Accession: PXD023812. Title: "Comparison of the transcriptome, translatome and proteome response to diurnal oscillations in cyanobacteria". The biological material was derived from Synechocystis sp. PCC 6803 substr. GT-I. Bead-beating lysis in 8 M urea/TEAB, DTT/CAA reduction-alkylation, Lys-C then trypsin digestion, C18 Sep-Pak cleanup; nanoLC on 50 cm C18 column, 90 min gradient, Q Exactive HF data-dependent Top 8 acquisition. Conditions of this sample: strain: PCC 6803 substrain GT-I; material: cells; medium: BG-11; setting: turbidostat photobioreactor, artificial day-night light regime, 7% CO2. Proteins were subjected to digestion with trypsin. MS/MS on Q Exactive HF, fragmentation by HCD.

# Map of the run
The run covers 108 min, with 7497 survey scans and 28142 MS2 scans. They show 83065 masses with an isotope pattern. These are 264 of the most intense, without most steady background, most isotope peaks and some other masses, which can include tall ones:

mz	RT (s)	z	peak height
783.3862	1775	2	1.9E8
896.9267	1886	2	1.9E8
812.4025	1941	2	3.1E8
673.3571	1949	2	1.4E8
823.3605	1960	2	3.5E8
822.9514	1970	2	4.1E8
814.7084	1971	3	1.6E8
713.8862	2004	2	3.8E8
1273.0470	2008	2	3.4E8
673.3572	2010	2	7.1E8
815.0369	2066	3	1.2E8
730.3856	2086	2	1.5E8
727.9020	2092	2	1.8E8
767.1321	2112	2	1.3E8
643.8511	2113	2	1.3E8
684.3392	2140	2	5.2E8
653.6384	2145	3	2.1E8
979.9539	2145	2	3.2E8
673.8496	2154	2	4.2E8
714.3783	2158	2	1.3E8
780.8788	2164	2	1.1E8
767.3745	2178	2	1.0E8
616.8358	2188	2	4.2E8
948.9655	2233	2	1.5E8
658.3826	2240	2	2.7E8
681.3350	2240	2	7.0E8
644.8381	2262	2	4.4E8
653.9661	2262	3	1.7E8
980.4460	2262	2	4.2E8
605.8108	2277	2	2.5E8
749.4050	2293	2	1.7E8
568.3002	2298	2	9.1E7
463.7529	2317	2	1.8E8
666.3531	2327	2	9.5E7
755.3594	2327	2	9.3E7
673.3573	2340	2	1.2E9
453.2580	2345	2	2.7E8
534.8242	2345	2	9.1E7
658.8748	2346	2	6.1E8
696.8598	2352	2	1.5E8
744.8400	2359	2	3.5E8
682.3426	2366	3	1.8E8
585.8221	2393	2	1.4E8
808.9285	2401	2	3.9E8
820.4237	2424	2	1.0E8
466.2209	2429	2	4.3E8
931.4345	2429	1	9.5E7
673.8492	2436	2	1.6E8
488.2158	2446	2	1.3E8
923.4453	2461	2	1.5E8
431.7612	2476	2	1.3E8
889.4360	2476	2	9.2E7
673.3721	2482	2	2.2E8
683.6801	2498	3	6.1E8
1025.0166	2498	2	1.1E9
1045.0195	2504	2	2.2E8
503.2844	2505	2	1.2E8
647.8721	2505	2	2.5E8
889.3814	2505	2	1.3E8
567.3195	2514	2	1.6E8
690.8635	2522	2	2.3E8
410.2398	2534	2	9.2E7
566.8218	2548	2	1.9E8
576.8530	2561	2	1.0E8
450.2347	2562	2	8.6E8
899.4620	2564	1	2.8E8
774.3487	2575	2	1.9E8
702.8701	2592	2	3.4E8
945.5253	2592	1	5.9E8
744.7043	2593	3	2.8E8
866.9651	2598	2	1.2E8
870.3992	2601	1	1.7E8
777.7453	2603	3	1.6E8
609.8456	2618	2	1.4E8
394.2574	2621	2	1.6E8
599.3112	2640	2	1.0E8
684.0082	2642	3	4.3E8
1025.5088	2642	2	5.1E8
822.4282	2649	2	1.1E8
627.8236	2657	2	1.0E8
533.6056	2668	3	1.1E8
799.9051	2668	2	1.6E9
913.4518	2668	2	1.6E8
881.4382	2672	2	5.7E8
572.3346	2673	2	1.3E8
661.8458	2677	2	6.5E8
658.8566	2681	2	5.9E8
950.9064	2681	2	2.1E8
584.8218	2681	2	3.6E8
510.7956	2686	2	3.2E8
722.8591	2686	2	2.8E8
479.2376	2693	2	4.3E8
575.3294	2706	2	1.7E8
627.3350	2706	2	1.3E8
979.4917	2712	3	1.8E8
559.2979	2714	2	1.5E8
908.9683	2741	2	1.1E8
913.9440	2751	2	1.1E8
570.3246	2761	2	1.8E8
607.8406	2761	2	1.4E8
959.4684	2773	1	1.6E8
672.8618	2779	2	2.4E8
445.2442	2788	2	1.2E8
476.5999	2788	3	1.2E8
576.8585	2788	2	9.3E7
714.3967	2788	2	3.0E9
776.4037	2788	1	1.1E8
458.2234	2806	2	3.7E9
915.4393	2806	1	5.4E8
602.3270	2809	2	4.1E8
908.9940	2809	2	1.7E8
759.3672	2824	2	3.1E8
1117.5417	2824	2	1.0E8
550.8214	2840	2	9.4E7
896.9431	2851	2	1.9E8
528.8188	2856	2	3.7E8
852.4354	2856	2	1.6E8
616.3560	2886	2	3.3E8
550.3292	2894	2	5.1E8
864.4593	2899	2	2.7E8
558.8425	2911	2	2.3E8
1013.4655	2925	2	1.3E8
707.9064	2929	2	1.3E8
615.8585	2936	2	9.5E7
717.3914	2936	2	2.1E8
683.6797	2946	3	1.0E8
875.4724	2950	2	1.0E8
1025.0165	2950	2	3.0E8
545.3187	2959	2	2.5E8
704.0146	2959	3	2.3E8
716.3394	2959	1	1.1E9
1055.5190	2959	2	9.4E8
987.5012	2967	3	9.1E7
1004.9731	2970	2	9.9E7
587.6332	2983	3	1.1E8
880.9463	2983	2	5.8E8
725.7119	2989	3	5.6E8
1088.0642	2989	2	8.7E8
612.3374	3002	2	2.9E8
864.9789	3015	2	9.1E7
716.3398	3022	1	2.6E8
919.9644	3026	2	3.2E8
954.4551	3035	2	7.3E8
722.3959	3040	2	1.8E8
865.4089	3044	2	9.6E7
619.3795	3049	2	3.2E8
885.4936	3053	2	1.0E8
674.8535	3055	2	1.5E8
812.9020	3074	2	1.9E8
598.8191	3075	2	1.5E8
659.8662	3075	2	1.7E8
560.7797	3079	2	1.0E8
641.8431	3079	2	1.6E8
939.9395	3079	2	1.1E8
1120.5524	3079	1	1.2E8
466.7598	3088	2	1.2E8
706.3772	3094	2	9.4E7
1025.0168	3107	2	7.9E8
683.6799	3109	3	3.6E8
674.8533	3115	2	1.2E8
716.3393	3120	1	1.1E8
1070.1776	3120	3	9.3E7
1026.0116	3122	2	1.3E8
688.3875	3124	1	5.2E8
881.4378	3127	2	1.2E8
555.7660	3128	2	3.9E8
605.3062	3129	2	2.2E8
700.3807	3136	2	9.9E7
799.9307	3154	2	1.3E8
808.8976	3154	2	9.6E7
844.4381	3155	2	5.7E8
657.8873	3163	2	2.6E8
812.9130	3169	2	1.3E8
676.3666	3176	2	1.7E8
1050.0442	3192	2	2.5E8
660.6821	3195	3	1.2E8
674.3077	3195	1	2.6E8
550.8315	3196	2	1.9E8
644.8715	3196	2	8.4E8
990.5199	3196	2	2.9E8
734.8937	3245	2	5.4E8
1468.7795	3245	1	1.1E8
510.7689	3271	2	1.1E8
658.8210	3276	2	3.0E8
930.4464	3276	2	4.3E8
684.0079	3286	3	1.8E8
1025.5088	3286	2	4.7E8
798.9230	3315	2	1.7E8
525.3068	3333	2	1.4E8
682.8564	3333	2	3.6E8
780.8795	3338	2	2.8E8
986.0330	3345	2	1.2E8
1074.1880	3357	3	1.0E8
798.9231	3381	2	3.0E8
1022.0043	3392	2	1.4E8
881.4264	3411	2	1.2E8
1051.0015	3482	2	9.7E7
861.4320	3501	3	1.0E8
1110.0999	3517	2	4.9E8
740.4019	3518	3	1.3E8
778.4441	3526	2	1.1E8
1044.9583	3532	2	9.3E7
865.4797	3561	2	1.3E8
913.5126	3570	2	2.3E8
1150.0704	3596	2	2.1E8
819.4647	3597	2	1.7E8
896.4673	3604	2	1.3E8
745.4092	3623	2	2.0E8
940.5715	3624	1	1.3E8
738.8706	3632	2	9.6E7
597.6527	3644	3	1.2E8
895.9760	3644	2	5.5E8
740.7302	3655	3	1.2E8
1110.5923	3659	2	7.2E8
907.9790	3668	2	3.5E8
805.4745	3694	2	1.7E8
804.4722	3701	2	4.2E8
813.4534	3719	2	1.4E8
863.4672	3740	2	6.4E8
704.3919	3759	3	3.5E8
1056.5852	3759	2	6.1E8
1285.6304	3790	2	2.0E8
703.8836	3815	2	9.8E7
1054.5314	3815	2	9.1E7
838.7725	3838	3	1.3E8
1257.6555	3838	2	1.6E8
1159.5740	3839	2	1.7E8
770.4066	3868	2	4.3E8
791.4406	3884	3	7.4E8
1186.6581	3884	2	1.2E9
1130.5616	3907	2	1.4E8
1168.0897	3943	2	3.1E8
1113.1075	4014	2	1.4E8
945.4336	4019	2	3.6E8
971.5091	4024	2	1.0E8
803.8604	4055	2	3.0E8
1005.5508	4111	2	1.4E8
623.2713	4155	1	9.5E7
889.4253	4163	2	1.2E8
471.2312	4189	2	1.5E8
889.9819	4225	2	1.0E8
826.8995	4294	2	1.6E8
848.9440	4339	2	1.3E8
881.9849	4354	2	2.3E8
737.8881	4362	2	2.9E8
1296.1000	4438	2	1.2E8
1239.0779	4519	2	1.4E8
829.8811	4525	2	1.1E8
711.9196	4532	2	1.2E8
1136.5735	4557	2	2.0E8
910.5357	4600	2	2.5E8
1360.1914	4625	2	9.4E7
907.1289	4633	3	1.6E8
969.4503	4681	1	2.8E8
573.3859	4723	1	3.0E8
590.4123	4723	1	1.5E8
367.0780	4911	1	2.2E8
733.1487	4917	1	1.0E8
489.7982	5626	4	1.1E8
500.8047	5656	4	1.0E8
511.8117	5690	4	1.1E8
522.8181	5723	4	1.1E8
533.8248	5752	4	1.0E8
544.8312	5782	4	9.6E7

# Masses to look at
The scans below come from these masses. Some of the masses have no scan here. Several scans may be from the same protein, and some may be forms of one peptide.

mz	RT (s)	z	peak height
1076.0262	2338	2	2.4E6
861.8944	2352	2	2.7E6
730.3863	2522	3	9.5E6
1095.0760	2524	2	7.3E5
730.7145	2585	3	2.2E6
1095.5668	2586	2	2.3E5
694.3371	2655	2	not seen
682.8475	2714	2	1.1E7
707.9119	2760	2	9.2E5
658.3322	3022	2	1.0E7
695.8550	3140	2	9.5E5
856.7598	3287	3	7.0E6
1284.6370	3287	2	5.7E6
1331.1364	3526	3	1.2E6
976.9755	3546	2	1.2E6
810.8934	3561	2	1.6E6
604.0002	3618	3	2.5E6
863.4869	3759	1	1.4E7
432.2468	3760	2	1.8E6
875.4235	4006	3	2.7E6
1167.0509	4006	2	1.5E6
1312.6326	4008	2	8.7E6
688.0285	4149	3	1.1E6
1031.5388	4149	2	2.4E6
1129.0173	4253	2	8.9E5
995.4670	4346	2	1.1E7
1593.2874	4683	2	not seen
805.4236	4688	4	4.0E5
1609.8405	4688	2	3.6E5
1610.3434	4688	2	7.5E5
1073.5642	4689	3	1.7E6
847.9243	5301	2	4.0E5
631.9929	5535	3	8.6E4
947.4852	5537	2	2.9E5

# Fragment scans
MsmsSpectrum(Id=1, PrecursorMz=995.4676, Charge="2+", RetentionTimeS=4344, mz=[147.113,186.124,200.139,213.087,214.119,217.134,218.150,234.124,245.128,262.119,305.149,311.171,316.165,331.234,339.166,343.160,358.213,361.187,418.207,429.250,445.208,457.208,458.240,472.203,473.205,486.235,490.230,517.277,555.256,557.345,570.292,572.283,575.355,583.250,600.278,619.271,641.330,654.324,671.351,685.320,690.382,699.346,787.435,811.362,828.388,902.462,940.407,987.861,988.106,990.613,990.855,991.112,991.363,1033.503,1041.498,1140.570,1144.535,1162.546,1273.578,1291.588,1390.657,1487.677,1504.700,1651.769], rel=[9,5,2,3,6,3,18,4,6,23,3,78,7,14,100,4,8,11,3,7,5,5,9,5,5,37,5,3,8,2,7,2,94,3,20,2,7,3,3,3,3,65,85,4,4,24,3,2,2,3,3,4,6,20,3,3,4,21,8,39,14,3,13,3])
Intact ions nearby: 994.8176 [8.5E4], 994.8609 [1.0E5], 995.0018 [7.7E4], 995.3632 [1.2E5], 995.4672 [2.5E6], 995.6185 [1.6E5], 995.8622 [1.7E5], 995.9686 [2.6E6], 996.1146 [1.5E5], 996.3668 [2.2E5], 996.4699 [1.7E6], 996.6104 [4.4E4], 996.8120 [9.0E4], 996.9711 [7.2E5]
Fragment assignments: 147.113: y1, 186.124: internal NV-CO, 200.139: y2-H2O, 213.087: internal DP, 214.119: internal NV, 217.134: internal PF-CO, 218.150: y2, 234.124: internal FN-CO, 245.128: internal PF, 262.119: internal FN, 311.171: a4, 331.234: y3, 339.166: b4, 343.160: internal NVE, 358.213: internal PFL, 361.187: internal VFN, 418.207: internal GVFN, 429.250: internal PFLA, 457.208: internal PDPF, 458.240: a5, 472.203: internal NVEE, 486.235: b5, 490.230: internal FNVE, 570.292: internal PDPFL, 572.283: a6, 575.355: y5, 583.250: b6-NH3, 600.278: b6, 641.330: internal PDPFLA, 671.351: a7, 690.382: y6, 699.346: b7, 787.435: y7, 811.362: b8-NH3, 828.388: b8, 902.462: y8, 940.407: b9-NH3, 1033.503: y9, 1144.535: y10-H2O, 1162.546: y10, 1273.578: y11-H2O, 1291.588: y11, 1390.657: y12, 1487.677: y13-NH3, 1504.700: y13, 1651.769: y14
Best candidate: [-17.0265]-QAGVFNVEEMDPDPFLAK, firm
Source protein: Carboxyaminopropylagmatine dehydrogenase (slr0049, Q55131)

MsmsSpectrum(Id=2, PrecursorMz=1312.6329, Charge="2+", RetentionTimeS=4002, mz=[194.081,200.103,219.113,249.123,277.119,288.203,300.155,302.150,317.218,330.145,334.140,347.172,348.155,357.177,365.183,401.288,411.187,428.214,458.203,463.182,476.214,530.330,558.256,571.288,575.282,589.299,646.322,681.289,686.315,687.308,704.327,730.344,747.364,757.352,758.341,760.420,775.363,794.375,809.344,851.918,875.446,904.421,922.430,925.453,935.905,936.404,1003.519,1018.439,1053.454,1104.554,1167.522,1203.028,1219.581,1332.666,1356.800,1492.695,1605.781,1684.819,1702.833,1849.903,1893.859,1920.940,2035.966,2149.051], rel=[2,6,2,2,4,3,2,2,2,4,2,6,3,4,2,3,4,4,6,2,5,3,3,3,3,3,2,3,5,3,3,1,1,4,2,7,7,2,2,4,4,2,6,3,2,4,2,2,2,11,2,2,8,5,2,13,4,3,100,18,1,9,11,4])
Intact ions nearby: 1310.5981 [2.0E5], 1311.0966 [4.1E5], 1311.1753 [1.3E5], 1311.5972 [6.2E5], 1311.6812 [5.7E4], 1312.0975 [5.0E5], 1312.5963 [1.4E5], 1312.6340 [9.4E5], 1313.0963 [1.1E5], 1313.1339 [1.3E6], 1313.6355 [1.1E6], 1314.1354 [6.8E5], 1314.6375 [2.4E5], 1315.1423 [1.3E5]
Fragment assignments: 200.103: internal AQ, 219.113: internal FA, 249.123: a2, 277.119: b2, 288.203: y2, 300.155: internal LDA, 330.145: b3-H2O, 334.140: internal DAF, 347.172: internal FAQ, 348.155: b3, 357.177: internal QLD, 401.288: y3, 428.214: internal AQLD, 458.203: b4-H2O, 476.214: b4, 530.330: y4, 571.288: b5-H2O, 589.299: b5, 686.315: b6-H2O, 704.327: b6, 747.364: a7, 757.352: b7-H2O, 758.341: b7-NH3, 760.420: y6, 775.363: b7, 851.918: y14^2, 875.446: y7, 904.421: b8-H2O, 922.430: b8, 925.453: y15^2, 1104.554: y9, 1219.581: y10, 1332.666: y11, 1492.695: y12, 1605.781: y13, 1684.819: y14-H2O, 1702.833: y14, 1849.903: y15, 1920.940: y16, 2035.966: y17, 2149.051: y18
Best candidate: EFAQLDAFPIC[+57.0215]LDTQDTEEIIR, firm
Source protein: Malic enzyme (me, P72661)

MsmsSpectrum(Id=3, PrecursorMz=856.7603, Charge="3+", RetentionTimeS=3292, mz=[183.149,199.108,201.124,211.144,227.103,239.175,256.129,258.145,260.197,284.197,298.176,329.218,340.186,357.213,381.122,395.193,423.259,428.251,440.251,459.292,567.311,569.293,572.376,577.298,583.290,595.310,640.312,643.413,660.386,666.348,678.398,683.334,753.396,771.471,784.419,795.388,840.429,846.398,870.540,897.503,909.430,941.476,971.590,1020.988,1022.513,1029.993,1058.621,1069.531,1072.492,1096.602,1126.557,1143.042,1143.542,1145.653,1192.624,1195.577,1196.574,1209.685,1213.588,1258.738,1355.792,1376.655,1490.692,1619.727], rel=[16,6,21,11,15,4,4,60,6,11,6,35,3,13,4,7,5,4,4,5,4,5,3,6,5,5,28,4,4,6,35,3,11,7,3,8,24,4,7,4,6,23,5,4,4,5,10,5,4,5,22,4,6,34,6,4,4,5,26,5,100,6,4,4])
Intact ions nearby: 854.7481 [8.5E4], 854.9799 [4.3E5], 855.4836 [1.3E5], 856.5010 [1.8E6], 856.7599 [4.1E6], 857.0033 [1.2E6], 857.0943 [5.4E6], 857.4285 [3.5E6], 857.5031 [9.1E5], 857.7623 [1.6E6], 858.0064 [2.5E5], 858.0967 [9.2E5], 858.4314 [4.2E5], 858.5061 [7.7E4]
Fragment assignments: 256.129: internal PAS, 258.145: internal SIG, 260.197: y2, 284.197: b3, 340.186: internal LPE, 381.122: internal GC[+57.0215]Y, 395.193: internal PEPA, 423.259: y3, 440.251: internal PASLA, 569.293: internal PASLAE, 583.290: y4, 595.310: internal PEPASL, 640.312: y5, 753.396: y6, 840.429: y7, 941.476: y8, 1020.988: y19-H2O^2, 1029.993: y19^2, 1069.531: y9, 1126.557: y10, 1143.042: y21^2, 1143.542: y21^2 isotope, 1192.624: b12, 1195.577: y11-H2O, 1196.574: y11-H2O isotope, 1213.588: y11, 1376.655: y12, 1490.692: y13, 1619.727: y14
Best candidate: AVLPEPASLAENYSGQTSIGC[+57.0215]YIK, firm
Source protein: Carboxyaminopropylagmatine dehydrogenase (slr0049, Q55131)

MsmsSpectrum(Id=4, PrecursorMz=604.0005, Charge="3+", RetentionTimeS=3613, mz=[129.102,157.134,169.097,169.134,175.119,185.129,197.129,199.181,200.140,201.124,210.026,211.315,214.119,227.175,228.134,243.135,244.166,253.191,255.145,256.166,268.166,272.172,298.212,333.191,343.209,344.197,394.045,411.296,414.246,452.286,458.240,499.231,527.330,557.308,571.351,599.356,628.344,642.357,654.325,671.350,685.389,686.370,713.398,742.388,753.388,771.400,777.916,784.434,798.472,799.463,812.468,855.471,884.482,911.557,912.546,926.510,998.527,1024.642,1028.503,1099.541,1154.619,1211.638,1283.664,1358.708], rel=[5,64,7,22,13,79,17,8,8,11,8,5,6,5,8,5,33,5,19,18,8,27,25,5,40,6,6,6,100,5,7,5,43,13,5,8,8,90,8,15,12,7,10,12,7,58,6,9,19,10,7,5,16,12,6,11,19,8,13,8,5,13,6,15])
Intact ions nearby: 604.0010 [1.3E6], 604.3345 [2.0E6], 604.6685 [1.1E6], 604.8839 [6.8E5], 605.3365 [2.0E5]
Fragment assignments: 157.134: a2, 169.097: internal AP, 169.134: internal PV-CO, 175.119: y1, 185.129: b2, 197.129: internal PV, 200.140: internal NL-CO, 214.119: internal VN, 228.134: internal NL, 243.135: internal LE, 255.145: y2-NH3, 256.166: b3, 268.166: internal APV, 272.172: y2, 343.209: y3, 344.197: internal PVF, 414.246: y4, 452.286: b5, 458.240: internal PVFGG, 527.330: y5, 557.308: internal PVFGGV, 599.356: b6, 642.357: y6, 671.350: y13-NH3^2, 713.398: b8, 753.388: y7-H2O, 771.400: y7, 777.916: y15^2, 812.468: b9, 884.482: y8, 926.510: b10, 998.527: y9, 1154.619: y11, 1211.638: y12, 1283.664: b13, 1358.708: y13
Best candidate: AIAPVFGGVNLEDIAAPR, firm
Source protein: Malic enzyme (me, P72661)
Looks chimeric with: LALLLNVIDPK, charge 2, m/z 604.88; its peaks: 244.166: y2, 298.212: b3, 411.296: b4, 685.389: y6, 798.472: y7, 911.557: y8, 1024.642: y9

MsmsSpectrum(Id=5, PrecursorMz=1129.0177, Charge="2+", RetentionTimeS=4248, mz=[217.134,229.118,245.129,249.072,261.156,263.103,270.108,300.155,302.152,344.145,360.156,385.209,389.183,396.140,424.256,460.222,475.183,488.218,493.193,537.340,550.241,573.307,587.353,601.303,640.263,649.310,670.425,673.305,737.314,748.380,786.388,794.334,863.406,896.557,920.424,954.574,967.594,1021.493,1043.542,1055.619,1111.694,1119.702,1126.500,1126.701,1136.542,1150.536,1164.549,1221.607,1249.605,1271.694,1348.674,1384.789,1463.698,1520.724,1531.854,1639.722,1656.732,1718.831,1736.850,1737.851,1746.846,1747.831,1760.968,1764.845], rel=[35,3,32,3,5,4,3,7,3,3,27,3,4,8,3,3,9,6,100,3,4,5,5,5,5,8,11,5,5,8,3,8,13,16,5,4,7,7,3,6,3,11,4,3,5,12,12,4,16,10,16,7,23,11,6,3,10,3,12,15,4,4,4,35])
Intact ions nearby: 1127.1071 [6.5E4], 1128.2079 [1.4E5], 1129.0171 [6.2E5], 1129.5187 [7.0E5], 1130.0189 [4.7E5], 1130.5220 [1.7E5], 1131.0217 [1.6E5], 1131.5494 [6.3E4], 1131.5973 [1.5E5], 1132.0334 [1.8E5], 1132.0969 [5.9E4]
Fragment assignments: 217.134: internal PF-CO, 229.118: internal EV, 245.129: internal PF, 249.072: y2, 263.103: internal FD, 270.108: internal N[+0.9840]GP, 300.155: b3, 302.152: internal MGL, 360.156: internal PFD, 396.140: y3, 460.222: a5, 475.183: y4-H2O, 488.218: b5, 493.193: y4, 550.241: internal PWHE, 573.307: a6, 601.303: b6, 640.263: y5, 649.310: internal PWHEV, 737.314: y6, 748.380: internal PWHEVV, 794.334: y7, 1021.493: b9, 1150.536: b10, 1221.607: a11, 1249.605: b11, 1348.674: b12, 1463.698: b13, 1520.724: b14, 1639.722: y14-NH3, 1656.732: y14, 1736.850: a16, 1737.851: a16 isotope, 1746.846: b16-H2O, 1747.831: b16-NH3, 1764.845: b16
Best candidate: LGEMGLPWHEVVN[+0.9840]GPFPFDD, firm
Source protein: Carboxyaminopropylagmatine dehydrogenase (slr0049, Q55131)

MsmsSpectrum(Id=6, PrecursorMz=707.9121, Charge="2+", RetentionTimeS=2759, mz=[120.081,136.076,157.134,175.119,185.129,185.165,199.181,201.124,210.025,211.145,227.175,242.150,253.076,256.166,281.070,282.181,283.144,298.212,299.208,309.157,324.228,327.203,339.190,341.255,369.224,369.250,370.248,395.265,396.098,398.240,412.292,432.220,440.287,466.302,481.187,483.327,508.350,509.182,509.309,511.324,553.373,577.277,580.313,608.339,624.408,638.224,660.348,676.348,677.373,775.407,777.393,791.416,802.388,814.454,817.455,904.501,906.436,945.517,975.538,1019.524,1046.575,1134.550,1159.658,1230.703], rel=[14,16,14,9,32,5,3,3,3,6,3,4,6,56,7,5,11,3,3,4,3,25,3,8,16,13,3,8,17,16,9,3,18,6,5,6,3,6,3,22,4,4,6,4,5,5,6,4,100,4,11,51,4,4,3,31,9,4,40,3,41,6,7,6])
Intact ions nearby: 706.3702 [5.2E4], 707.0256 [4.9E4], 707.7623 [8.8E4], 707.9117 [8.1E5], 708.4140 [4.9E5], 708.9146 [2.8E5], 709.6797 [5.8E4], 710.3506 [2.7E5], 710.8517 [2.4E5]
Fragment assignments: 157.134: a2, 175.119: y1, 185.129: b2, 256.166: b3, 298.212: internal LAL, 309.157: internal NPP, 327.203: internal ALAA, 341.255: a4, 369.224: y3, 369.250: b4, 412.292: a5, 440.287: b5, 483.327: a6, 511.324: b6, 624.408: b7, 660.348: y6-NH3, 677.373: y6, 791.416: y7, 904.501: y8, 975.538: y9, 1046.575: y10, 1159.658: y11, 1230.703: y12
Best candidate: ALALAALNPPNPPR, firm
Source protein: PmbA protein (pmbA, P73501)

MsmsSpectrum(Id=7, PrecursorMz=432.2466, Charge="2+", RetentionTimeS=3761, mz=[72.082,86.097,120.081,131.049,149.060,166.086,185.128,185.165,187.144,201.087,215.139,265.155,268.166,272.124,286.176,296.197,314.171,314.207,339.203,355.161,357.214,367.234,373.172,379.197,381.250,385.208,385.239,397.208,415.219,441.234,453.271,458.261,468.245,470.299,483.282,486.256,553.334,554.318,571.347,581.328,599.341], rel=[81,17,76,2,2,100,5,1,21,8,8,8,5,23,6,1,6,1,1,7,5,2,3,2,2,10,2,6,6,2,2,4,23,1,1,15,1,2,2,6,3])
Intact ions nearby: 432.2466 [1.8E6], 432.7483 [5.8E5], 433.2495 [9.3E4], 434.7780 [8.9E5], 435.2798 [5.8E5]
Fragment assignments: 72.082: imm(V), 86.097: imm(L/I), 120.081: imm(F), 166.086: y1, 185.128: internal IA, 187.144: a2, 201.087: internal AE, 215.139: b2, 265.155: y2, 268.166: b3-H2O, 272.124: internal AEA, 286.176: b3, 314.171: internal IAE, 385.208: internal IAEA, 397.208: b4-H2O, 415.219: b4, 458.261: a5, 468.245: b5-H2O, 486.256: b5, 571.347: a6, 581.328: b6-H2O, 599.341: b6
Best candidate: TIAEALVF, firm
Source protein: DNA-directed RNA polymerase subunit gamma (rpoC1, P74177)

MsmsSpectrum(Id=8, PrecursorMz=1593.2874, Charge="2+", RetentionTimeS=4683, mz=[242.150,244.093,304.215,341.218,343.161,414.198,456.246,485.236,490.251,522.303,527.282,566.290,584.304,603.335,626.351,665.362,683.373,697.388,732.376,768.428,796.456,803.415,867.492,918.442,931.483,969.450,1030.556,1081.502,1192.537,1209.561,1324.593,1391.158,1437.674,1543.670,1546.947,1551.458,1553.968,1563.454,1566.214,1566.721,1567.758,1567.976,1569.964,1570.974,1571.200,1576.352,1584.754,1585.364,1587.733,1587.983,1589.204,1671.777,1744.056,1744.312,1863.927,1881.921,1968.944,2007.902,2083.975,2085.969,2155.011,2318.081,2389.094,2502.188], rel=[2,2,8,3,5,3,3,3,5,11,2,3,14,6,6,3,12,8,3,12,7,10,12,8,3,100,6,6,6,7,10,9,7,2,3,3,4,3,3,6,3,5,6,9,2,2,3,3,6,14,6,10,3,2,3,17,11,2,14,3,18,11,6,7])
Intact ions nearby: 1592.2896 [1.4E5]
Fragment assignments: 242.150: b3, 244.093: internal DQ, 341.218: b4, 343.161: internal VDQ, 414.198: internal AVDQ, 456.246: b5, 490.251: y4, 566.290: b6-H2O, 584.304: b6, 603.335: y5, 665.362: b7-H2O, 683.373: b7, 732.376: y6, 796.456: b8, 803.415: y7, 867.492: b9, 918.442: y8, 1030.556: b10, 1081.502: y9, 1192.537: y10-NH3, 1209.561: y10, 1324.593: y11, 1437.674: y12, 1566.721: y13-H2O, 1584.754: y13, 1671.777: y14, 1881.921: y16, 1968.944: y17, 2083.975: y18, 2155.011: y19, 2318.081: y20, 2389.094: y21, 2502.188: y22
Best candidate: VAAVDQVLAYADSPISFIDQYDAELDDLK as its M+1 isotope, firm
Source protein: Magnesium-chelatase subunit ChlD (chlD, P72772)

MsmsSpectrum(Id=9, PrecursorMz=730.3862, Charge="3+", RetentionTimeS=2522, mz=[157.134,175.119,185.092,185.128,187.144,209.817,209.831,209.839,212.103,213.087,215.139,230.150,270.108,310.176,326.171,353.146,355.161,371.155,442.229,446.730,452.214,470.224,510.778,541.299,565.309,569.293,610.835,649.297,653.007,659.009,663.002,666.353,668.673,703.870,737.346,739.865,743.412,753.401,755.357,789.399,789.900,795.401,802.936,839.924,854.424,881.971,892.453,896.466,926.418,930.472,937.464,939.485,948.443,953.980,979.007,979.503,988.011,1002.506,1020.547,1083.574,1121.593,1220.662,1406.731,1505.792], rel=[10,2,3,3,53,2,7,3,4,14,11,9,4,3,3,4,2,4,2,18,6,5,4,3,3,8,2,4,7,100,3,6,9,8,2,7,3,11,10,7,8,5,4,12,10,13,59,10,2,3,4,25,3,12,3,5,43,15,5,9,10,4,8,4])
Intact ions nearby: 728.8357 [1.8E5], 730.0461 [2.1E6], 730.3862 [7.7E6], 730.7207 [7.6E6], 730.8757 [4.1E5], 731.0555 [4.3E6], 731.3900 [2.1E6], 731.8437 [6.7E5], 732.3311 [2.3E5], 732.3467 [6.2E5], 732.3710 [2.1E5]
Fragment assignments: 175.119: y1, 185.092: internal PN[+0.9840]-CO, 187.144: a2, 213.087: internal PN[+0.9840], 215.139: b2, 230.150: internal TK, 270.108: internal PN[+0.9840]G, 326.171: internal LPN[+0.9840], 371.155: internal PN[+0.9840]GT, 446.730: y7^2, 470.224: internal PN[+0.9840]GTV, 510.778: y8^2, 565.309: y4, 569.293: internal PN[+0.9840]GTVV, 610.835: y10^2, 659.009: y18^3, 666.353: y5, 703.870: y12^2, 753.401: y13^2, 795.401: y6, 802.936: y14^2, 881.971: y16^2, 892.453: y7, 930.472: y17-H2O^2, 939.485: y17^2, 979.007: y18-H2O^2, 979.503: y18-NH3^2, 988.011: y18^2, 1020.547: y8, 1121.593: y9, 1220.662: y10, 1406.731: y12, 1505.792: y13
Best candidate: TLPN[+0.9840]GTVVGEVTKPETINYR, firm
Source protein: DNA-directed RNA polymerase subunit gamma (rpoC1, P74177)

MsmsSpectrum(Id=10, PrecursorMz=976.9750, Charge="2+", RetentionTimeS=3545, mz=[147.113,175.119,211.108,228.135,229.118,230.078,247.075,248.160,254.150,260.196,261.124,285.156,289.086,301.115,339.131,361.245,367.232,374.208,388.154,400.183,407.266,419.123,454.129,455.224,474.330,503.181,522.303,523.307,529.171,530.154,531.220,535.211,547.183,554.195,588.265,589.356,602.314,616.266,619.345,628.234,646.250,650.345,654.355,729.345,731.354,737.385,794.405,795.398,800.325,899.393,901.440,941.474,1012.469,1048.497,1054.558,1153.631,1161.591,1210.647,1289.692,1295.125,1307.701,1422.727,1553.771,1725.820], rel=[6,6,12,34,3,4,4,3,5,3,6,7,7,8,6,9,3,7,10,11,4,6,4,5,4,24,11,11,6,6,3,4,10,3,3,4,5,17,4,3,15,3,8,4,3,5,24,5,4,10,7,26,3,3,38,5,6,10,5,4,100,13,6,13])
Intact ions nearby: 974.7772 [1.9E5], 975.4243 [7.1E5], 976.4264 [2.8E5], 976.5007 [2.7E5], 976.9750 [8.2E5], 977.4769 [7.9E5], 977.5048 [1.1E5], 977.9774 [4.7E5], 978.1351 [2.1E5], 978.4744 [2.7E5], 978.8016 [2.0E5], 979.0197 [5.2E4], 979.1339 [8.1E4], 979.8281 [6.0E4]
Fragment assignments: nothing assigned
Best candidate: unassigned

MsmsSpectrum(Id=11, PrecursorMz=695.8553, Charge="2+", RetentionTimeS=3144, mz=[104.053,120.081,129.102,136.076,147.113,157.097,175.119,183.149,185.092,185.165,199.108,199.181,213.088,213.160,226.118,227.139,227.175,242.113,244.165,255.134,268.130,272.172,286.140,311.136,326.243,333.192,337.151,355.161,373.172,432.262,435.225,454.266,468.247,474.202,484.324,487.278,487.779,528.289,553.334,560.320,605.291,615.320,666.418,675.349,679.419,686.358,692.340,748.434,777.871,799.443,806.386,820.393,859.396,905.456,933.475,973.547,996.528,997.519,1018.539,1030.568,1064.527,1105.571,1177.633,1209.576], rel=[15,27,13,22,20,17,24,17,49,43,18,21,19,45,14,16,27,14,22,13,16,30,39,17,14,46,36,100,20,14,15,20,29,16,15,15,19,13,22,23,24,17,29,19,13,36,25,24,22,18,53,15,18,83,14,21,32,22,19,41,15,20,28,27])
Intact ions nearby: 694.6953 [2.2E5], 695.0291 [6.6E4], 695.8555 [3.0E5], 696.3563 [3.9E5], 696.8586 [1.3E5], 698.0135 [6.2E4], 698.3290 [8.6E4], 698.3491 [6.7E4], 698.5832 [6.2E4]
Fragment assignments: 104.053: imm(M), 129.102: y1-H2O, 147.113: y1, 157.097: a2, 185.092: b2, 268.130: b3-H2O, 286.140: b3, 333.192: y2, 355.161: b4-H2O, 373.172: b4, 432.262: y3, 468.247: b5-H2O, 560.320: y5, 675.349: y6, 806.386: y7, 905.456: y8, 1018.539: y9, 1105.571: y10
Best candidate: [+26.0157]-TGTSIVMDGAVWK, good
Source protein: Elongation factor P (efp, Q55119)

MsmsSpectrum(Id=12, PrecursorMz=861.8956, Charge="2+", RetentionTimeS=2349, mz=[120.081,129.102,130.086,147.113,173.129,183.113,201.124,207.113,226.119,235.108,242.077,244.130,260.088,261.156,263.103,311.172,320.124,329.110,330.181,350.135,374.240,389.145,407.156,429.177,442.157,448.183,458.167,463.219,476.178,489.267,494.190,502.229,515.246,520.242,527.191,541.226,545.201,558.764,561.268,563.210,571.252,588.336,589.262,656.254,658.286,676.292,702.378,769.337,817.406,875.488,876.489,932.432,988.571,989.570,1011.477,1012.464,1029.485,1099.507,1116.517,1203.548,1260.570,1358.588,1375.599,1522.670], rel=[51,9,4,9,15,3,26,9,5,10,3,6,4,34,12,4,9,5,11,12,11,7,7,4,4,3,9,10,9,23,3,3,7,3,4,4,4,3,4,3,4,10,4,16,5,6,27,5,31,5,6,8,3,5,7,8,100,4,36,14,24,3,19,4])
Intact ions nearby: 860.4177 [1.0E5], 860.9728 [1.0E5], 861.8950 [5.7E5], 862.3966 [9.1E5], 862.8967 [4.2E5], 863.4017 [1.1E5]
Fragment assignments: nothing assigned
Best candidate: no confident match

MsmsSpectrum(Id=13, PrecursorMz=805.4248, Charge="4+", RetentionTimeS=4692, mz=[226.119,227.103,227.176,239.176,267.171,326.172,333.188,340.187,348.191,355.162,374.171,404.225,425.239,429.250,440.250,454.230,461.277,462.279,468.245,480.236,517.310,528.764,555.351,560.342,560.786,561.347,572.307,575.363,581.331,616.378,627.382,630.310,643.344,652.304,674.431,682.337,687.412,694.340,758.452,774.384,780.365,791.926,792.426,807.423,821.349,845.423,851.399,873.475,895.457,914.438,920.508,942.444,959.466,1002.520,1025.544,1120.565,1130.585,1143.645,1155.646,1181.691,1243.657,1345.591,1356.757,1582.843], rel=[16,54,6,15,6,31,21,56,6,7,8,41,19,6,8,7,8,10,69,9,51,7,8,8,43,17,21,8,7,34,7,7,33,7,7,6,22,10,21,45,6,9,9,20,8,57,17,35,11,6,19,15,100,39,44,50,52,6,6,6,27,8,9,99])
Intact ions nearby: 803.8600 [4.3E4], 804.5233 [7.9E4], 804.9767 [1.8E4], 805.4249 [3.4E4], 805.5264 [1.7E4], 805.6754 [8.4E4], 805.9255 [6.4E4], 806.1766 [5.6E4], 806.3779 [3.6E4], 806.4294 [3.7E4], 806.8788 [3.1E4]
Fragment assignments: 226.119: internal QP, 227.103: internal PE, 227.176: internal LI, 326.172: b3, 333.188: y3, 340.187: internal IPE, 355.162: internal QPE, 404.225: y4, 425.239: b4, 468.245: internal PEIQ, 517.310: y5, 572.307: b5, 581.331: internal PELIQ, 616.378: y6, 643.344: b6, 687.412: y7, 694.340: internal PEIQPE, 758.452: y8, 774.384: b7, 791.926: y15^2, 792.426: y15^2 isotope, 845.423: b8, 873.475: y9, 942.444: b9-NH3, 959.466: b9, 1002.520: y10, 1025.544: y19^2, 1130.585: y11, 1243.657: y12, 1356.757: y13, 1582.843: y15
Best candidate: DPIVFAMANPIPEIQPELIQEDAAVIATGR, firm
Source protein: Malic enzyme (me, P72661)

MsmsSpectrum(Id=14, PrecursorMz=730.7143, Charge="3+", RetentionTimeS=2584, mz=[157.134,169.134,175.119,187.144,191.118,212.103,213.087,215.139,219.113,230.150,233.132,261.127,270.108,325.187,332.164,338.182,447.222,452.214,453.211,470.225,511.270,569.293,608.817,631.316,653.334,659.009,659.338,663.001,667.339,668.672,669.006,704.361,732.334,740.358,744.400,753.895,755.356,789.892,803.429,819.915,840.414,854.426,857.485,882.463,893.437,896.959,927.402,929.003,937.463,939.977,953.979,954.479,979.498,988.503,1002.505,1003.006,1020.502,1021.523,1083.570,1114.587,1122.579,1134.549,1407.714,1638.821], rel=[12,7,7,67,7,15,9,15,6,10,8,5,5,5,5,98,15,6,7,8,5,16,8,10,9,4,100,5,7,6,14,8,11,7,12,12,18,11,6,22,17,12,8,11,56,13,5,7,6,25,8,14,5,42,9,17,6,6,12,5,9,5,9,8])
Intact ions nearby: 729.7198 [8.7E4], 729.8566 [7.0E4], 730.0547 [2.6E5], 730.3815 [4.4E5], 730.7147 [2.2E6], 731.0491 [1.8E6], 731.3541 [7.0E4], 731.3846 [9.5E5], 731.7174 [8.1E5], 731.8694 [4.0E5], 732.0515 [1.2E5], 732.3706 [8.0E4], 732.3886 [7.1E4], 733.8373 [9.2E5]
Against scan 9, the neutral mass is about 0.98 Da heavier. Shared peaks include that scan's b2 and y1. Moved by the same mass, divided by the ion's charge: that scan's y5 to 667.339, y7 to 893.437, y7^2 to 447.222, y8 to 1021.523, y8^2 to 511.270.
Fragment assignments: 175.119: y1, 187.144: a2, 213.087: internal PN[+0.9840], 215.139: b2, 230.150: internal TK, 270.108: internal PN[+0.9840]G, 338.182: y2, 447.222: y7^2, 453.211: y3, 470.225: internal PN[+0.9840]GTV, 511.270: y8^2, 569.293: internal PN[+0.9840]GTVV, 659.338: y18^3, 667.339: y5, 704.361: y12^2, 753.895: y13^2, 803.429: y14^2, 882.463: y16^2, 893.437: y7, 939.977: y17^2, 979.498: y18-H2O^2, 988.503: y18^2, 1021.523: y8, 1122.579: y9, 1407.714: y12
Best candidate: TLPN[+0.9840]GTVVGEVTKPETIN[+0.9840]YR, firm
Source protein: DNA-directed RNA polymerase subunit gamma (rpoC1, P74177)

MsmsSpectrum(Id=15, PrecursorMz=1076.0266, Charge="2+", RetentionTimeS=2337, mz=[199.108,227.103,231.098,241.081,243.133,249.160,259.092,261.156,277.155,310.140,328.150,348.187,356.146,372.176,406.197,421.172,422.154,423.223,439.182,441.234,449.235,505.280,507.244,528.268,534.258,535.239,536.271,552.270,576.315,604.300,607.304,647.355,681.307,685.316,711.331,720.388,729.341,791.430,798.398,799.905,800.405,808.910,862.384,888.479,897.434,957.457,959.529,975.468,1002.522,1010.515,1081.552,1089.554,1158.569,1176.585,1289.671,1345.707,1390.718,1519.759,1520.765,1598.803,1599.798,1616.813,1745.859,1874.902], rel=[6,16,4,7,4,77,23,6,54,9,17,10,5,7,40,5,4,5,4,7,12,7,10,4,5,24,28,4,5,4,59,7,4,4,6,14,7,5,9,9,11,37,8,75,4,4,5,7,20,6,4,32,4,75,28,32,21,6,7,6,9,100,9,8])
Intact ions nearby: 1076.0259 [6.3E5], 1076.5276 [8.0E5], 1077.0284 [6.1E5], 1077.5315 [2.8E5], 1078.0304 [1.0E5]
Fragment assignments: 199.108: internal EP-CO, 227.103: internal EP, 231.098: internal ET, 241.081: internal EE-H2O, 243.133: internal IE, 249.160: a2, 259.092: internal EE, 261.156: y2, 277.155: b2, 310.140: internal PET-H2O, 328.150: internal PET, 348.187: y3, 356.146: internal EEP, 372.176: internal IEE, 406.197: b3, 441.234: internal PETL, 449.235: y4, 507.244: a4, 528.268: internal PETLS, 535.239: b4, 536.271: y5, 607.304: y6, 720.388: y7, 791.430: y8, 799.905: y16-H2O^2, 800.405: y16-NH3^2, 808.910: y16^2, 862.384: b7, 888.479: y9, 957.457: b8-H2O, 975.468: b8, 1002.522: y10, 1089.554: y11, 1158.569: y12-H2O, 1176.585: y12, 1289.671: y13, 1390.718: y14, 1519.759: y15, 1520.765: y15 isotope, 1598.803: y16-H2O, 1599.798: y16-NH3, 1616.813: y16, 1745.859: y17, 1874.902: y18
Best candidate: YIEEPETLSSNPAIASTSNK, firm
Source protein: Slr1339 protein (slr1339, P74075)

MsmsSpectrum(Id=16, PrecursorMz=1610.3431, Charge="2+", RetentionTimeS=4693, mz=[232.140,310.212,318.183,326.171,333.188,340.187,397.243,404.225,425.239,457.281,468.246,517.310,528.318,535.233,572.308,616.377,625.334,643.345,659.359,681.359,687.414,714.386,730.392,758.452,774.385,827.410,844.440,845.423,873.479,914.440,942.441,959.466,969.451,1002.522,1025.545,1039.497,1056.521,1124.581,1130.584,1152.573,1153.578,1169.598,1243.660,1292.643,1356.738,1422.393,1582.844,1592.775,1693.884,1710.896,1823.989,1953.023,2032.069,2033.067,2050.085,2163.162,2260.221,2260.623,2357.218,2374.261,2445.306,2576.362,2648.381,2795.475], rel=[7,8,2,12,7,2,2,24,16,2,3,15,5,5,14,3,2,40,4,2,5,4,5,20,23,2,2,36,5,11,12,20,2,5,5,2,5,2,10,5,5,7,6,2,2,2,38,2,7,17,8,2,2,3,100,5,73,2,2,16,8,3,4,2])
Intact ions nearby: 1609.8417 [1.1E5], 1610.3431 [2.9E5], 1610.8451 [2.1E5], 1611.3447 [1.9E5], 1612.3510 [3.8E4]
Fragment assignments: 232.140: y2, 310.212: internal PIV, 318.183: internal VFA, 326.171: b3, 333.188: y3, 340.187: internal IPE, 397.243: a4, 404.225: y4, 425.239: b4, 457.281: internal PIVF, 468.246: internal PEIQ, 517.310: y5, 528.318: internal PIVFA, 572.308: b5, 616.377: y6, 625.334: b6-H2O, 643.345: b6, 659.359: internal PIVFAM, 687.414: y7, 758.452: y8, 774.385: b7, 827.410: b8-H2O, 845.423: b8, 873.479: y9, 942.441: b9-NH3, 959.466: b9, 1002.522: y10, 1025.545: y19^2, 1039.497: b10-NH3, 1056.521: b10, 1130.584: y11, 1152.573: b11-NH3, 1153.578: b11-NH3 isotope, 1169.598: b11, 1243.660: y12, 1356.738: y13, 1582.844: y15, 1693.884: y16-NH3, 1710.896: y16, 1823.989: y17, 1953.023: y18, 2032.069: y19-H2O, 2033.067: y19-NH3, 2050.085: y19, 2163.162: y20, 2260.221: y21, 2357.218: y22-NH3, 2374.261: y22, 2445.306: y23
Best candidate: DPIVFAMANPIPEIQPELIQEDAAVIATGR as its M+1 isotope, firm
Source protein: Malic enzyme (me, P72661)

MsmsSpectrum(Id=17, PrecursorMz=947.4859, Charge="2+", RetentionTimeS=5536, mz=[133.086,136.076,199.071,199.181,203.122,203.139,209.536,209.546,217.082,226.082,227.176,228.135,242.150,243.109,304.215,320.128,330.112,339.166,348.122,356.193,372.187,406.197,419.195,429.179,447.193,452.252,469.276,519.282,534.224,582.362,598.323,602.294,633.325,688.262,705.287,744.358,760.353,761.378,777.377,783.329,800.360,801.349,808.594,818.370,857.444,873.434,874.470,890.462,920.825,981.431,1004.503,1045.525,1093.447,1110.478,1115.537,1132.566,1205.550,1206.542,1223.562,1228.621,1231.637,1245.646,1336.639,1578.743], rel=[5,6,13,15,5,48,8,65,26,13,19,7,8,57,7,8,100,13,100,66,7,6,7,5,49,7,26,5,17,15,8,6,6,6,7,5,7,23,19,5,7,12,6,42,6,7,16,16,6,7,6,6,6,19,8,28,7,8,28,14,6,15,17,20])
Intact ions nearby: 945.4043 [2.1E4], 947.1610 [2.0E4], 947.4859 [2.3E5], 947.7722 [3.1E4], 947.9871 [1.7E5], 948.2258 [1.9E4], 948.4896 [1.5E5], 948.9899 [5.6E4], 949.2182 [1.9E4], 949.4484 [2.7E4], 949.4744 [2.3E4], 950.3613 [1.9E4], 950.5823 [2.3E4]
Fragment assignments: 136.076: imm(Y), 199.071: b2-H2O, 199.181: internal LL-CO, 203.139: y2, 217.082: b2, 227.176: internal LL, 228.135: internal NI, 242.150: internal QI, 243.109: internal NQ, 320.128: a3, 330.112: b3-H2O, 348.122: b3, 356.193: internal LNQ, 372.187: internal SGNI, 406.197: internal IYE, 419.195: a4, 429.179: b4-H2O, 447.193: b4, 469.276: internal LLNQ, 519.282: internal IYEL, 534.224: b5, 688.262: b7-NH3, 705.287: b7, 800.360: b8-H2O, 801.349: b8-NH3, 818.370: b8, 981.431: b9, 1093.447: b10-NH3, 1110.478: b10, 1205.550: b11-H2O, 1206.542: b11-NH3, 1223.562: b11, 1336.639: b12, 1578.743: b14
Best candidate: DTMVSGNIYELLNQIIA, firm
Source protein: PmbA protein (pmbA, P73501)

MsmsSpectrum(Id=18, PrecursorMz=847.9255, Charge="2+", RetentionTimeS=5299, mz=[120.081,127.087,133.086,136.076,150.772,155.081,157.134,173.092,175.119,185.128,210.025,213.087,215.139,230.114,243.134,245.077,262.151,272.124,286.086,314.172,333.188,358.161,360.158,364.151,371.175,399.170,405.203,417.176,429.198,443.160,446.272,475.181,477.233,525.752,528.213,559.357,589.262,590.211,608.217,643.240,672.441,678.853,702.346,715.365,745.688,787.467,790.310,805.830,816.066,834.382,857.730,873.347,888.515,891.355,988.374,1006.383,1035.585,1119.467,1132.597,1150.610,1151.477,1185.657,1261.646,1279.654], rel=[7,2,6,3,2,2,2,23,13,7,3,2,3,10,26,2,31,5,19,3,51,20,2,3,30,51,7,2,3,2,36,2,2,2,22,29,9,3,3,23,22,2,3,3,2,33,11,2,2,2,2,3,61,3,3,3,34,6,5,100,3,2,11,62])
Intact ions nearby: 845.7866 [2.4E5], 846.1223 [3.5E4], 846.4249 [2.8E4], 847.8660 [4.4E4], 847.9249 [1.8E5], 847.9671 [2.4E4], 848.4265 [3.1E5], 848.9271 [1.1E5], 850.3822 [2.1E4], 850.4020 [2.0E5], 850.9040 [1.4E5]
Fragment assignments: 120.081: imm(F), 157.134: internal AL-CO, 175.119: y1, 185.128: internal AL, 215.139: internal LE-CO, 243.134: internal LE, 245.077: internal ED, 262.151: y2, 314.172: internal ALE, 333.188: y3, 358.161: internal LED, 364.151: internal DFT, 429.198: internal ALED, 446.272: y4, 477.233: internal FTDI, 559.357: y5, 672.441: y6, 787.467: y7, 888.515: y8, 1035.585: y9, 1132.597: y10-H2O, 1150.610: y10, 1261.646: y11-H2O, 1279.654: y11
Best candidate: C[+57.0215]AALEDFTDILLASR, firm
Source protein: Carboxyaminopropylagmatine dehydrogenase (slr0049, Q55131)

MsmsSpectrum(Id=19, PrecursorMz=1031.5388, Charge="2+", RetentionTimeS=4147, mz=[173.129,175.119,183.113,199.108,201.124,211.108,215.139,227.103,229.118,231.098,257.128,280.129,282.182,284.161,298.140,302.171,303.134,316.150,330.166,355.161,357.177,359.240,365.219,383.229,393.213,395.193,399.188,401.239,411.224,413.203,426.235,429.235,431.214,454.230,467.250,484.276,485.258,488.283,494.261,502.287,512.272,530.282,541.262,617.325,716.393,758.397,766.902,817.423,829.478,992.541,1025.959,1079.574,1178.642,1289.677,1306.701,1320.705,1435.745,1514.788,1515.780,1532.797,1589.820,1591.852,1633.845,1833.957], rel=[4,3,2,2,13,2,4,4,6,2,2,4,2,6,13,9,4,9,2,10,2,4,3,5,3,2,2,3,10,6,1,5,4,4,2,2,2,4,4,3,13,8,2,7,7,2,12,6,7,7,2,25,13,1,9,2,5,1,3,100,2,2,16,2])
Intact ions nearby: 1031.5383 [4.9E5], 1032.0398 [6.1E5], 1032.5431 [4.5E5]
Fragment assignments: 175.119: y1, 199.108: internal TP, 201.124: a2, 211.108: b2-H2O, 215.139: internal LT, 227.103: internal PE, 229.118: b2, 284.161: internal SLT-H2O, 298.140: b3-H2O, 302.171: internal SLT, 316.150: b3, 355.161: internal PEQ, 357.177: internal EQV, 359.240: y3, 401.239: a4, 411.224: b4-H2O, 429.235: b4, 454.230: internal PEQV, 488.283: y4, 502.287: a5, 512.272: b5-H2O, 530.282: b5, 541.262: internal PEQVS, 617.325: y5, 716.393: y6, 766.902: y13^2, 817.423: y14^2, 829.478: y7, 992.541: y8, 1079.574: y9, 1178.642: y10, 1289.677: y11-NH3, 1306.701: y11, 1435.745: y12, 1514.788: y13-H2O, 1515.780: y13-NH3, 1532.797: y13, 1633.845: y14, 1833.957: y16
Best candidate: EVSLTPEQVSYLVEEAIR, firm
Source protein: Magnesium-chelatase subunit ChlD (chlD, P72772)

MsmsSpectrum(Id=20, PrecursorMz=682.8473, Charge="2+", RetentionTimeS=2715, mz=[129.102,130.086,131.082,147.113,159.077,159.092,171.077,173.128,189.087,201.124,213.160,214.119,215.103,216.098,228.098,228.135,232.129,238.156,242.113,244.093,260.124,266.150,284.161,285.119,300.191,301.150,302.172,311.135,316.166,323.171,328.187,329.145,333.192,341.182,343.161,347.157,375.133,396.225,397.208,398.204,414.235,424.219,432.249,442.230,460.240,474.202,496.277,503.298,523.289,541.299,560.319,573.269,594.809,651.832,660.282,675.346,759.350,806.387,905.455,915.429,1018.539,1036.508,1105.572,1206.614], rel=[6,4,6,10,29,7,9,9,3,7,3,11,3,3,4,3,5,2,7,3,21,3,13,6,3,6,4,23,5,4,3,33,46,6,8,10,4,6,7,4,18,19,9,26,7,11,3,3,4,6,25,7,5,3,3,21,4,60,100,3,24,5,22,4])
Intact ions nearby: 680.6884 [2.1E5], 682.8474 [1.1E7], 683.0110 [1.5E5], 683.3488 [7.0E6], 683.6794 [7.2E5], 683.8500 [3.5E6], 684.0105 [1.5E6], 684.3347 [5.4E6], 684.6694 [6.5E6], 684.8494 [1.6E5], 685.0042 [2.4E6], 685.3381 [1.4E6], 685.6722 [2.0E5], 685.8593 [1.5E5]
Compared with scan 11, the neutral mass is about 26.02 Da lighter. Recurring here: that scan's y1, y2, y5, y6, y7, y8, y9 and y10. Moved by the same mass: that scan's b2 to 159.077, b3 to 260.124, b4 to 347.157.
Fragment assignments: 129.102: y1-H2O, 130.086: y1-NH3, 131.082: a2, 147.113: y1, 159.077: b2, 159.092: imm(W), 171.077: internal TS-H2O, 173.128: internal SI-CO, 189.087: internal TS, 201.124: internal SI, 213.160: internal IV, 228.135: internal GAV, 232.129: a3, 242.113: b3-H2O, 244.093: internal DGA, 260.124: b3, 284.161: internal TSI-H2O, 300.191: internal SIV, 302.172: internal TSI, 316.166: y2-NH3, 329.145: b4-H2O, 333.192: y2, 343.161: internal DGAV, 347.157: b4, 375.133: internal MDGA, 432.249: a5, 442.230: b5-H2O, 460.240: b5, 503.298: y4, 541.299: b6-H2O, 560.319: y5, 594.809: y11-H2O^2, 675.346: y6, 806.387: y7, 905.455: y8, 915.429: b10-H2O, 1018.539: y9, 1105.572: y10, 1206.614: y11
Best candidate: TGTSIVMDGAVWK, firm
Source protein: Elongation factor P (efp, Q55119)

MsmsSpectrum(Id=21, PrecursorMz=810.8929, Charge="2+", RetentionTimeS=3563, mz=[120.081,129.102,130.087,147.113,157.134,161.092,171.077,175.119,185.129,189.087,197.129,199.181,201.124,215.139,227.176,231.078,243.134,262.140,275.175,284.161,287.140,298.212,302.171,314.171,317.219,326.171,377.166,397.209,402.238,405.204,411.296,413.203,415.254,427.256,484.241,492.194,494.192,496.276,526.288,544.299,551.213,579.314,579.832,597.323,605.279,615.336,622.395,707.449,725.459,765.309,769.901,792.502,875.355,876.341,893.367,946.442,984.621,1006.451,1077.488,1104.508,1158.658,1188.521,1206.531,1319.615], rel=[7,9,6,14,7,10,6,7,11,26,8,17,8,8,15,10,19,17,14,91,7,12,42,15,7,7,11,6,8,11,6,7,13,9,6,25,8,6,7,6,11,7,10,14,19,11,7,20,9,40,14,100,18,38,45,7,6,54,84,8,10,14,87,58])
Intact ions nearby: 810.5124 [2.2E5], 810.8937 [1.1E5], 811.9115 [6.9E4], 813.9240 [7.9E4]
Fragment assignments: 129.102: y1-H2O, 130.087: y1-NH3, 147.113: y1, 157.134: internal AI-CO, 161.092: a2, 171.077: b2-H2O, 185.129: internal AI, 189.087: b2, 199.181: internal IL-CO, 201.124: internal SI, 215.139: internal LE-CO, 227.176: internal IL, 243.134: internal LE, 262.140: y2, 284.161: b3-H2O, 302.171: b3, 314.171: internal LEA, 377.166: y3, 415.254: b4, 427.256: internal ILEA, 492.194: y4, 526.288: b5-H2O, 544.299: b5, 597.323: b6-H2O, 605.279: y5, 615.336: b6, 765.309: y6, 875.355: y7-H2O, 876.341: y7-NH3, 893.367: y7, 1006.451: y8, 1077.488: y9, 1188.521: y10-H2O, 1206.531: y10, 1319.615: y11
Best candidate: TSILEAIQC[+57.0215]LDDDK, firm
Source protein: Slr1056 protein (slr1056, P73021)

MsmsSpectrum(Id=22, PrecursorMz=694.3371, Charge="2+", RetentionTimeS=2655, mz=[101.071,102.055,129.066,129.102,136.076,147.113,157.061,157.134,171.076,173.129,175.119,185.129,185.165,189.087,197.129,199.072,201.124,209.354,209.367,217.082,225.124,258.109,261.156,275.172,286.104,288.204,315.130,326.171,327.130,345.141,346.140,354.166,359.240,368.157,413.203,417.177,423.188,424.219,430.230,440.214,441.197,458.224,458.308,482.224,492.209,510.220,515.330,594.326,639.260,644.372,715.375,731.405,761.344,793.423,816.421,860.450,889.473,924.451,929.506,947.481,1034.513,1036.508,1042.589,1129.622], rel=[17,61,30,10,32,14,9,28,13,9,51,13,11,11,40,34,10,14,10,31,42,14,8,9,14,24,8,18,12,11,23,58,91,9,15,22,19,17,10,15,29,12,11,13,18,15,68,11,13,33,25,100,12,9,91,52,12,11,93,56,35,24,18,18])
Fragment assignments: 101.071: imm(Q), 102.055: imm(E), 157.134: internal AL-CO, 175.119: y1, 185.129: internal AL, 189.087: internal ES-CO, 197.129: a2, 199.072: internal ES-H2O, 217.082: internal ES, 225.124: b2, 288.204: y2, 326.171: a3, 354.166: b3, 359.240: y3, 413.203: a4, 423.188: b4-H2O, 441.197: b4, 458.308: y4, 510.220: b5-H2O, 515.330: y5, 639.260: b6-H2O, 644.372: y6, 731.405: y7, 860.450: y8, 947.481: y9, 1034.513: y10
Best candidate: [-17.0265]-QLESSESEGVALR, firm
Source protein: PmbA protein (pmbA, P73501)

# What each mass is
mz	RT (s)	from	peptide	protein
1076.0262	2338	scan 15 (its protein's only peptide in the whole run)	YIEEPETLSSNPAIASTSNK	Slr1339 protein (P74075) (rests on one peptide)
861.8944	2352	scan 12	no label	-
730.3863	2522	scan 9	TLPN[+0.9840]GTVVGEVTKPETINYR	rpoC1
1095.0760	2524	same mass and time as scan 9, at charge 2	TLPN[+0.9840]GTVVGEVTKPETINYR	rpoC1
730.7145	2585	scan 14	TLPN[+0.9840]GTVVGEVTKPETIN[+0.9840]YR	rpoC1
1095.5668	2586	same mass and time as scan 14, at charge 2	TLPN[+0.9840]GTVVGEVTKPETIN[+0.9840]YR	rpoC1
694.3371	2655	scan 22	[-17.0265]-QLESSESEGVALR	pmbA
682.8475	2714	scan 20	TGTSIVMDGAVWK	efp
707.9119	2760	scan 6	ALALAALNPPNPPR	pmbA
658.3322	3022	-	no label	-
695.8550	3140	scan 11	[+26.0157]-TGTSIVMDGAVWK	efp
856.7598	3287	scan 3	AVLPEPASLAENYSGQTSIGC[+57.0215]YIK	slr0049
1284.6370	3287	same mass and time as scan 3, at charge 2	AVLPEPASLAENYSGQTSIGC[+57.0215]YIK	slr0049
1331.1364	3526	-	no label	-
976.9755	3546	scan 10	no label	-
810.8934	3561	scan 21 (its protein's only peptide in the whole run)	TSILEAIQC[+57.0215]LDDDK	Slr1056 protein (P73021) (rests on one peptide)
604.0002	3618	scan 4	AIAPVFGGVNLEDIAAPR	Malic enzyme (P72661)
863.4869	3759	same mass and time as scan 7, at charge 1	TIAEALVF	rpoC1
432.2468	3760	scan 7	TIAEALVF	rpoC1
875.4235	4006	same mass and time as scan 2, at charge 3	EFAQLDAFPIC[+57.0215]LDTQDTEEIIR	Malic enzyme (P72661)
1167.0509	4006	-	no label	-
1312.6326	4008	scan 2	EFAQLDAFPIC[+57.0215]LDTQDTEEIIR	Malic enzyme (P72661)
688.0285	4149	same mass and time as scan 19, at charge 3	EVSLTPEQVSYLVEEAIR	chlD
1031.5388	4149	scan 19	EVSLTPEQVSYLVEEAIR	chlD
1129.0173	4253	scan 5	LGEMGLPWHEVVN[+0.9840]GPFPFDD	slr0049
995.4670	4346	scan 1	[-17.0265]-QAGVFNVEEMDPDPFLAK	slr0049
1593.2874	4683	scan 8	VAAVDQVLAYADSPISFIDQYDAELDDLK as its M+1 isotope	chlD
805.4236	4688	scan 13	DPIVFAMANPIPEIQPELIQEDAAVIATGR	Malic enzyme (P72661)
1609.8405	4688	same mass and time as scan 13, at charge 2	DPIVFAMANPIPEIQPELIQEDAAVIATGR	Malic enzyme (P72661)
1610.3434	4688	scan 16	DPIVFAMANPIPEIQPELIQEDAAVIATGR as its M+1 isotope	Malic enzyme (P72661)
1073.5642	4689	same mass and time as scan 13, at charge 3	DPIVFAMANPIPEIQPELIQEDAAVIATGR	Malic enzyme (P72661)
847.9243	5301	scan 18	C[+57.0215]AALEDFTDILLASR	slr0049
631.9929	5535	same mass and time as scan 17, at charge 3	DTMVSGNIYELLNQIIA	pmbA
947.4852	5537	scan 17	DTMVSGNIYELLNQIIA	pmbA

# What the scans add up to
- Scans 1, 3, 5 and 18: 4 peptides of Carboxyaminopropylagmatine dehydrogenase (slr0049, Q55131). These scans cover residues 20-34, 286-309 and 361-398 of its 398 residues.
- Scans 2, 4, 13 and 16: 3 peptides of Malic enzyme (me, P72661). These scans cover residues 176-197, 201-218 and 351-380 of its 463 residues.
- Scans 6, 17 and 22: 3 peptides of PmbA protein (pmbA, P73501). These scans cover residues 41-53, 78-91 and 386-402 of its 427 residues.
- Scans 7, 9 and 14: 2 peptides of DNA-directed RNA polymerase subunit gamma (rpoC1, P74177). These scans cover residues 29-48 and 619-626 of its 626 residues.
- Scans 8 and 19: 2 peptides of Magnesium-chelatase subunit ChlD (chlD, P72772). These scans cover residues 225-253 and 265-282 of its 676 residues.